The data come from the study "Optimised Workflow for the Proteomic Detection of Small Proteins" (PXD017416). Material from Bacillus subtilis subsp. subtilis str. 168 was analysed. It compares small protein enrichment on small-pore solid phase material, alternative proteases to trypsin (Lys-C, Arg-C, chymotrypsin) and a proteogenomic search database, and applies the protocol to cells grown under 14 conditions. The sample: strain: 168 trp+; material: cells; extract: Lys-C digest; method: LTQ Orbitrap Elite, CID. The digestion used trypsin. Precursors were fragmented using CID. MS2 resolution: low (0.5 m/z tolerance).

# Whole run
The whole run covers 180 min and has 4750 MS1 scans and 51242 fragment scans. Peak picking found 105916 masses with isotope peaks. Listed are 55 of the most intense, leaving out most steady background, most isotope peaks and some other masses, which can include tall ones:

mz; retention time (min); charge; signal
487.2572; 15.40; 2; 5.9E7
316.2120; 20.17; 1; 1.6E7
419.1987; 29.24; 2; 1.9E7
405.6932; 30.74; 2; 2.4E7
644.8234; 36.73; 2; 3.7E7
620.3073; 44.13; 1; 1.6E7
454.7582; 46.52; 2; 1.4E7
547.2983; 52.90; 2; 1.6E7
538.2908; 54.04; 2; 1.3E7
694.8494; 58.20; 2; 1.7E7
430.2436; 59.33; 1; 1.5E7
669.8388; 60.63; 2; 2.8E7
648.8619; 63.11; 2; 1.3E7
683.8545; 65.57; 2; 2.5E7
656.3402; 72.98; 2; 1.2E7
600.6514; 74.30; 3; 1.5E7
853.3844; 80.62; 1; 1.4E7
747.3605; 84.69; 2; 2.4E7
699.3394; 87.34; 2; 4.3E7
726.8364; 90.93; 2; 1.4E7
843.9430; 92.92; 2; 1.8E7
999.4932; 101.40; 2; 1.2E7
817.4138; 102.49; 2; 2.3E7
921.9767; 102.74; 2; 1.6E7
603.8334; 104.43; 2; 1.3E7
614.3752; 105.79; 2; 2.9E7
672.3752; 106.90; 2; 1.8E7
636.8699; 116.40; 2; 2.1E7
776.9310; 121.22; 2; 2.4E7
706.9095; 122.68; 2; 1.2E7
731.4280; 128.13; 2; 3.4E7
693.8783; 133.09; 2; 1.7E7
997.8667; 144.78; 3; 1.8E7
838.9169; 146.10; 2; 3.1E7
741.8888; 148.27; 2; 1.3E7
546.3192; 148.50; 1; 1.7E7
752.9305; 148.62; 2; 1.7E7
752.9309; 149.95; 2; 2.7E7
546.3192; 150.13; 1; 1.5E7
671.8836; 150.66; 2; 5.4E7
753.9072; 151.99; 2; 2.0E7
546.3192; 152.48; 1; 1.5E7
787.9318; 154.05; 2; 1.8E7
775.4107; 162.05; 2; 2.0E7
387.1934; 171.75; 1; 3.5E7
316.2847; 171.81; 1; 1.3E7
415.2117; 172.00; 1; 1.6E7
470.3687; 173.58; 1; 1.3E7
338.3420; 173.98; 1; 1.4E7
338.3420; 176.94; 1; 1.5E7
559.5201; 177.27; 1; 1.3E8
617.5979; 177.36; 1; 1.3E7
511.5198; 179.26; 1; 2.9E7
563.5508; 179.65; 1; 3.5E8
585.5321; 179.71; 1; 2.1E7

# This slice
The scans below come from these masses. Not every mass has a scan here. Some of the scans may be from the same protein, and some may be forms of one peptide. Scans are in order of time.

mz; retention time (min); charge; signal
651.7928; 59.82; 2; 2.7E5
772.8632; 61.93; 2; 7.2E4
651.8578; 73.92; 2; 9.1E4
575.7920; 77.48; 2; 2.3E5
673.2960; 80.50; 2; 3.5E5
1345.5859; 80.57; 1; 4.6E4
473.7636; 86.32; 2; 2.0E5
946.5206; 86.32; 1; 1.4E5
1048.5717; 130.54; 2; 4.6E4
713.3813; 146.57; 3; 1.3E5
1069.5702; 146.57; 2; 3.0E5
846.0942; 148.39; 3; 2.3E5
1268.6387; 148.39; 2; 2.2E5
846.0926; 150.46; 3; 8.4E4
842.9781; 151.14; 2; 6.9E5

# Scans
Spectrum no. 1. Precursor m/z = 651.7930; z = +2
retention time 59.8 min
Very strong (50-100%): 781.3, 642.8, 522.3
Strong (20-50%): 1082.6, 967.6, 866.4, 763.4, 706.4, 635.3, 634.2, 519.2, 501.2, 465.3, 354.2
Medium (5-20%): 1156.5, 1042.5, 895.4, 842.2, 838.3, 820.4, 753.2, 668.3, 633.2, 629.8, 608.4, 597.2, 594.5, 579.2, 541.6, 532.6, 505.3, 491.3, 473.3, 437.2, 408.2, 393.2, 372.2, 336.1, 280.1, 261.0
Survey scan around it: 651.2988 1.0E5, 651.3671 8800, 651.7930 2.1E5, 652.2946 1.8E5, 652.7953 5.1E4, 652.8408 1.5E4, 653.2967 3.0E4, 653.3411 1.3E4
Peptide matches:
1. GYDTC(+57.02)AIGGFNK 99%
Matched peaks: 261.0 -> y2; 408.2 -> y3; 465.3 -> y4; 522.3 -> y5; 635.3 -> y6; 706.4 -> y7; 866.4 -> y8; 967.6 -> y9; 1082.6 -> y10; 336.1 -> b3; 437.2 -> b4; 597.2 -> b5; 668.3 -> b6; 781.3 -> b7; 838.3 -> b8; 895.4 -> b9; 1042.5 -> b10; 1156.5 -> b11; 505.3 -> y5-NH3; 579.2 -> b5-H2O; 763.4 -> b7-H2O; 820.4 -> b8-H2O; 642.8 -> prec-H2O++

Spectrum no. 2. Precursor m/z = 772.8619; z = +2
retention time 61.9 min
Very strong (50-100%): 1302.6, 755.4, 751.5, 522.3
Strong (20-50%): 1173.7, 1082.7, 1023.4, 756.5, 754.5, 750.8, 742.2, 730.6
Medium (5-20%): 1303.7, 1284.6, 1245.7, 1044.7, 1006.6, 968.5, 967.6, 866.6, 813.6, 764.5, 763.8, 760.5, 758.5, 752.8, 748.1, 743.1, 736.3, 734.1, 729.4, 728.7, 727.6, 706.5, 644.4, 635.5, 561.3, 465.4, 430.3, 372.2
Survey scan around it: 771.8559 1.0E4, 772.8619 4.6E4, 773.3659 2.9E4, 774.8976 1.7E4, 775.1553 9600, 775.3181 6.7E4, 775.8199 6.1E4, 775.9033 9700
Relative to scan 1, this peptide measures about 242.14 Da heavier. Recurring here: that scan's y4, y5, y6, y7, y8, y9 and y10. Moved by the same mass: that scan's b7 to 1023.4 (b9 here), b10 to 1284.6 (b12 here).
Peptide matches:
1. (+43.01)-AKGYDTC(+57.02)AIGGFNK 60%
2. AK(+43.01)GYDTC(+57.02)AIGGFNK 25%
Same sequence; the site is what is uncertain.
Matched peaks (top candidate): 465.4 -> y4; 522.3 -> y5; 635.5 -> y6; 706.5 -> y7; 866.6 -> y8; 967.6 -> y9; 1082.7 -> y10; 1245.7 -> y11; 1302.6 -> y12; 1023.4 -> b9; 1284.6 -> b12; 561.3 -> b5-NH3; 1006.6 -> b9-NH3; 763.8 -> prec-H2O++; 968.5 -> y9 13C; 1303.7 -> y12 13C

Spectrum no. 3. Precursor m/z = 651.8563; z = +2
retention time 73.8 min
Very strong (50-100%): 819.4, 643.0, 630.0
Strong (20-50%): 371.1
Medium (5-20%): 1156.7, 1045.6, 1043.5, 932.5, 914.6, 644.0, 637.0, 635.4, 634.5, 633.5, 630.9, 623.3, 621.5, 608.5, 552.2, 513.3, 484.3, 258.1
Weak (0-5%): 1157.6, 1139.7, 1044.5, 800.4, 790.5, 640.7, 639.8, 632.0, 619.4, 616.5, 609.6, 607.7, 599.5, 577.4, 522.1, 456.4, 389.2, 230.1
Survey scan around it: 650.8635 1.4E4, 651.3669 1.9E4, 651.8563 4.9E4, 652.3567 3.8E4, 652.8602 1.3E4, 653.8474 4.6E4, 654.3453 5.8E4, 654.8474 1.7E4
Peptide matches:
1. (+57.02)-AELLPVAYNQK 65%
2. AE(+57.02)LLPVAYNQK 10%
Same sequence; the site is what is uncertain.
Matched peaks (top candidate): 389.2 -> y3; 552.2 -> y4; 623.3 -> y5; 819.4 -> y7; 932.5 -> y8; 1045.6 -> y9; 258.1 -> b2; 371.1 -> b3; 484.3 -> b4; 230.1 -> a2; 456.4 -> a4; 643.0 -> prec-H2O++

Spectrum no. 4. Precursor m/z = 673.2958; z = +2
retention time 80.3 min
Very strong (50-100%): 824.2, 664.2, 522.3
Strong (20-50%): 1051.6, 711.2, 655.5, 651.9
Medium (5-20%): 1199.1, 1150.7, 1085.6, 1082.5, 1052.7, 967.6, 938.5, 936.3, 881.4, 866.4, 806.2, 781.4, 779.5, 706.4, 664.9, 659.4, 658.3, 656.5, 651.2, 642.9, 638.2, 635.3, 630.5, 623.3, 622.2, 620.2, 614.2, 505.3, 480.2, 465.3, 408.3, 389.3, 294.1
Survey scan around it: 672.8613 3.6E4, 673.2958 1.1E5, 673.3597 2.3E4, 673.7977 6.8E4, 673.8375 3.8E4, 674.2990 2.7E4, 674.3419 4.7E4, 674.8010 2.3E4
Against scan 1, the neutral mass is about 43.01 Da heavier. Shared peaks include that scan's y3, y4, y5, y6, y7, y8, y9 and y10. Moved by the same mass: that scan's b4 to 480.2, b6 to 711.2, b7 to 824.2, b8 to 881.4, b9 to 938.5.
Peptide matches:
1. (+43.01)-GYDTC(+57.02)AIGGFNK 90%
Matched peaks: 408.3 -> y3; 465.3 -> y4; 522.3 -> y5; 635.3 -> y6; 706.4 -> y7; 866.4 -> y8; 967.6 -> y9; 1082.5 -> y10; 480.2 -> b4; 711.2 -> b6; 824.2 -> b7; 881.4 -> b8; 938.5 -> b9; 1085.6 -> b10; 505.3 -> y5-NH3; 622.2 -> b5-H2O; 806.2 -> b7-H2O; 623.3 -> y11++ or b5-NH3; 664.2 -> prec-H2O++

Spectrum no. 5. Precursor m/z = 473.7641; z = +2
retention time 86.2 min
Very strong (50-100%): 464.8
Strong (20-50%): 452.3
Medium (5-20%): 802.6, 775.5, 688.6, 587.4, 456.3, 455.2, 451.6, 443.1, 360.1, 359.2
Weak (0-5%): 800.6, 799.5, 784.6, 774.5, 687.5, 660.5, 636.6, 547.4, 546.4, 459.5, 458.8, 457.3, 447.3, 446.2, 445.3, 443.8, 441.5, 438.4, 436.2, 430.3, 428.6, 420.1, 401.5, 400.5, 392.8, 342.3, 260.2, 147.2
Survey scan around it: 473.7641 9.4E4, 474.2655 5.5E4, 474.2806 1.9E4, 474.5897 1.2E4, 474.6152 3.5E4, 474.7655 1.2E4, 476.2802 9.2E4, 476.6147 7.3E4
Peptide matches:
1. (+43.01)-TNTLDVLK 90%
Matched peaks: 147.2 -> y1; 260.2 -> y2; 359.2 -> y3; 587.4 -> y5; 688.6 -> y6; 802.6 -> y7; 360.1 -> b3; 687.5 -> b6; 800.6 -> b7; 455.2 -> b4-H2O; 445.3 -> a4; 464.8 -> prec-H2O++

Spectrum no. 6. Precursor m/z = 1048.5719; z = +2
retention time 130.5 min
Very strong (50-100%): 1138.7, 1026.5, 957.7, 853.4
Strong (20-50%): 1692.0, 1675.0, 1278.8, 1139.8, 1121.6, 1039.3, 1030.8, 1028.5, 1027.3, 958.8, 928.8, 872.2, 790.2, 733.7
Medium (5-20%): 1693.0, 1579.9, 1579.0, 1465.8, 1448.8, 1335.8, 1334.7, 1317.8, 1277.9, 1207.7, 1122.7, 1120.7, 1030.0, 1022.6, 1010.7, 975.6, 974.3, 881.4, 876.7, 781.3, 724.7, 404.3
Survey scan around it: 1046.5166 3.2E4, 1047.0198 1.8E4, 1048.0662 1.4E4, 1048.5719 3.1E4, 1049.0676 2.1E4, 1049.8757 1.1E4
Peptide matches:
1. QFDISERYVPVMLISIGK isolated at M+1 90%
Matched peaks: 404.3 -> y4; 957.7 -> y9; 853.4 -> y15++; 1138.7 -> b9; 1334.7 -> b11; 1465.8 -> b12; 1579.0 -> b13; 790.2 -> b13++; 1692.0 -> b14; 1022.6 -> b8-NH3; 1121.6 -> b9-NH3; 1317.8 -> b11-NH3; 1448.8 -> b12-NH3; 1207.7 -> a10; 1039.3 -> prec-H2O++; 958.8 -> y9 13C; 1122.7 -> b9-NH3 13C; 1139.8 -> b9 13C; 1335.8 -> b11 13C; 1579.9 -> b13 13C; 1693.0 -> b14 13C

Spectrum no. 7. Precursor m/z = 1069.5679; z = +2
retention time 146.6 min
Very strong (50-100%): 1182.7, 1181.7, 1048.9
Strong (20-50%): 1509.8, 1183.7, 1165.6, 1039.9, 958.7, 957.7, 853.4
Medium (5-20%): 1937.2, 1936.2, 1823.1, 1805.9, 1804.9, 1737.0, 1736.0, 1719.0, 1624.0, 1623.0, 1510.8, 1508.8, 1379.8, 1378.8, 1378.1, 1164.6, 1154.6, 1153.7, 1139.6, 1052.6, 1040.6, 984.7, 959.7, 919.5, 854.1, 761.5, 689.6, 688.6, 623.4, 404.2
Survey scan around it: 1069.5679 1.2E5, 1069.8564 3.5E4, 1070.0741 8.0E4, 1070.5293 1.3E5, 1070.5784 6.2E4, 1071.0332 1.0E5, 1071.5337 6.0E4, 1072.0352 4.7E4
Peptide matches:
1. (+43.01)-QFDISERYVPVMLISIGK 35%
Matched peaks: 404.2 -> y4; 761.5 -> y7; 957.7 -> y9; 688.6 -> y12++; 853.4 -> y15++; 919.5 -> b7; 1181.7 -> b9; 1508.8 -> b12; 1164.6 -> b9-NH3; 1804.9 -> b15-NH3; 1153.7 -> a9; 1805.9 -> b15-NH3 13C

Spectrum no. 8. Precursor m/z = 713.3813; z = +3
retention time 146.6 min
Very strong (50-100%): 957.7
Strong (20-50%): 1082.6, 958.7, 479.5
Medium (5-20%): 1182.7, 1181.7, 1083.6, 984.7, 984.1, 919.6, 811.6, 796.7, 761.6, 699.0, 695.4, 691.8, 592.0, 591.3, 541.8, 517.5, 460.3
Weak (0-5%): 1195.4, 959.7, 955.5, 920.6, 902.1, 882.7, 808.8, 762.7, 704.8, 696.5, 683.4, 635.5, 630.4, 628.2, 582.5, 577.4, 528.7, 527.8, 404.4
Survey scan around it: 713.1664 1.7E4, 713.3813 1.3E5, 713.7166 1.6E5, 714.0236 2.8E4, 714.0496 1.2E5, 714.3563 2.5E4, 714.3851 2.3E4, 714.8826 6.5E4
Peptide matches:
1. (+43.01)-QFDISERYVPVMLISIGK 85%
Matched peaks: 404.4 -> y4; 517.5 -> y5; 761.6 -> y7; 957.7 -> y9; 479.5 -> y9++; 796.7 -> y14++; 984.1 -> y17++; 919.6 -> b7; 460.3 -> b7++; 1082.6 -> b8; 541.8 -> b8++; 1181.7 -> b9; 591.3 -> b9++; 811.6 -> b13++; 582.5 -> b9-H2O++; 762.7 -> y7 13C; 920.6 -> b7 13C; 958.7 -> y9 13C; 1083.6 -> b8 13C; 1182.7 -> b9 13C

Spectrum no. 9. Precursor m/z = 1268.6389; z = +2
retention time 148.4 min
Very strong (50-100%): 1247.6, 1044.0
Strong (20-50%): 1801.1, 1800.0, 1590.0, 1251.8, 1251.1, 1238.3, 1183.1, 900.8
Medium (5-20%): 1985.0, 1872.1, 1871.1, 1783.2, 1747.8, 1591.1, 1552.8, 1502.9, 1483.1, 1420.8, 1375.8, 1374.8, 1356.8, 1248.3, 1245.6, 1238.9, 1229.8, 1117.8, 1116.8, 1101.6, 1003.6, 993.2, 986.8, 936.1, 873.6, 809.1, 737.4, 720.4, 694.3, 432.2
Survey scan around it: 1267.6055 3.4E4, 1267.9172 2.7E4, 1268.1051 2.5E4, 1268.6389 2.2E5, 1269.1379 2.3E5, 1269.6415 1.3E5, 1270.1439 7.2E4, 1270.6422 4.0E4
Peptide matches:
1. (+43.01)-EYDTNAPISKEELTELLDLATK 85%
Matched peaks: 432.2 -> y4; 1003.6 -> y9; 1116.8 -> y10; 1245.6 -> y11; 1374.8 -> y12; 1502.9 -> y13; 1590.0 -> y14; 1800.0 -> y16; 900.8 -> y16++; 1871.1 -> y17; 936.1 -> y17++; 1985.0 -> y18; 993.2 -> y18++; 1044.0 -> y19++; 1183.1 -> y21++; 737.4 -> b6; 1420.8 -> b12; 1356.8 -> y12-H2O; 1783.2 -> y16-NH3; 720.4 -> b6-NH3; 809.1 -> b14-H2O++; 873.6 -> b15-H2O++; 1117.8 -> y10 13C; 1375.8 -> y12 13C; 1591.1 -> y14 13C; 1801.1 -> y16 13C; 1872.1 -> y17 13C

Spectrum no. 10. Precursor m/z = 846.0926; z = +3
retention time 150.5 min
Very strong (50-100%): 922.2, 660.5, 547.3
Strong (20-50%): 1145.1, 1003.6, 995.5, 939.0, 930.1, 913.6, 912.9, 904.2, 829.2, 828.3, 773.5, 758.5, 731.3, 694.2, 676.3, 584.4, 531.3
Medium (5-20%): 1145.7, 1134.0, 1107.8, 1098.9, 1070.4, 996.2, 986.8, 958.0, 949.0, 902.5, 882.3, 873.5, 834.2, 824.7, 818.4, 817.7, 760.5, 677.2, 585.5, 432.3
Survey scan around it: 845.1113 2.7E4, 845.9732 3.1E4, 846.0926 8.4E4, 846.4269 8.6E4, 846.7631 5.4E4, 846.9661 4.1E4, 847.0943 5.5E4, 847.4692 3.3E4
Peptide matches:
1. EYDTNAPISK(+43.01)EELTELLDLATK 35%
Matched peaks: 432.3 -> y4; 547.3 -> y5; 660.5 -> y6; 773.5 -> y7; 902.5 -> y8; 1003.6 -> y9; 922.2 -> y16++; 694.2 -> b6; 882.3 -> b15++; 939.0 -> b16++; 995.5 -> b17++; 1145.1 -> b20++; 676.3 -> b6-H2O; 758.5 -> b13-H2O++; 930.1 -> b16-H2O++; 873.5 -> y15++ or b15-H2O++

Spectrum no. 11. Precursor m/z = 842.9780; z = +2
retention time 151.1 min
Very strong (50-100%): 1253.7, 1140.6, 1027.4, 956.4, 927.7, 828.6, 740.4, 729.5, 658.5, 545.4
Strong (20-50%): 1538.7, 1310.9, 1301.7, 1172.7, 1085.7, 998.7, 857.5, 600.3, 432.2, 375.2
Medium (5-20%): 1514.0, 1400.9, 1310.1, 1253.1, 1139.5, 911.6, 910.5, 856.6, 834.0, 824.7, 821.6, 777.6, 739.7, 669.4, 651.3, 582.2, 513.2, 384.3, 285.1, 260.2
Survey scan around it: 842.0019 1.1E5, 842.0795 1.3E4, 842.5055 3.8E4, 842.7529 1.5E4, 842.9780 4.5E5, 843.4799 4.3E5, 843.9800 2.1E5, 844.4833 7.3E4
Peptide matches:
1. (+43.01)-QIVESSAVVAILGDLK 90%
Matched peaks: 260.2 -> y2; 375.2 -> y3; 432.2 -> y4; 545.4 -> y5; 658.5 -> y6; 729.5 -> y7; 828.6 -> y8; 927.7 -> y9; 998.7 -> y10; 1085.7 -> y11; 1172.7 -> y12; 1301.7 -> y13; 651.3 -> y13++; 1400.9 -> y14; 1514.0 -> y15; 285.1 -> b2; 384.3 -> b3; 513.2 -> b4; 600.3 -> b5; 857.5 -> b8; 956.4 -> b9; 1027.4 -> b10; 1140.6 -> b11; 1253.7 -> b12; 1310.9 -> b13; 1538.7 -> b15; 910.5 -> y9-NH3; 582.2 -> b5-H2O; 669.4 -> b6-H2O; 740.4 -> b7-H2O; 834.0 -> prec-H2O++

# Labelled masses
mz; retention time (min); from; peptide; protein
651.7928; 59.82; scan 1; GYDTC(+57.02)AIGGFNK; yodC
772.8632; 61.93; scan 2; (+43.01)-AKGYDTC(+57.02)AIGGFNK (site uncertain); yodC
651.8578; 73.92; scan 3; (+57.02)-AELLPVAYNQK (uncertain); yodC, if the peptide is right
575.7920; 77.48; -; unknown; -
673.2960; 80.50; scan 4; (+43.01)-GYDTC(+57.02)AIGGFNK; yodC
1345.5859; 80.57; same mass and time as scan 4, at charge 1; (+43.01)-GYDTC(+57.02)AIGGFNK; yodC
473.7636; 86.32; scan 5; (+43.01)-TNTLDVLK; yodC
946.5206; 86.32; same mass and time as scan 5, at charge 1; (+43.01)-TNTLDVLK; yodC
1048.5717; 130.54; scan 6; QFDISERYVPVMLISIGK isolated at M+1; yodC
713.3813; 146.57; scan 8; (+43.01)-QFDISERYVPVMLISIGK; yodC
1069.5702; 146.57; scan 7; (+43.01)-QFDISERYVPVMLISIGK (only a guess); yodC, if the peptide is right
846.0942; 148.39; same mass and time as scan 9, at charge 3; (+43.01)-EYDTNAPISKEELTELLDLATK; yodC
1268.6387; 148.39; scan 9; (+43.01)-EYDTNAPISKEELTELLDLATK; yodC
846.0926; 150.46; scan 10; EYDTNAPISK(+43.01)EELTELLDLATK (only a guess); yodC, if the peptide is right
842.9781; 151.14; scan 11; (+43.01)-QIVESSAVVAILGDLK; yodC

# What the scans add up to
- Scans 1, 2, 4, 5, 6, 8, 9 and 11: 6 peptides of Putative NAD(P)H nitroreductase YodC (yodC, P81102). These scans cover residues 2-9, 16-37, 70-85, 146-159 and 165-182 of its 202 residues. Scans 3, 7 and 10 may belong here too.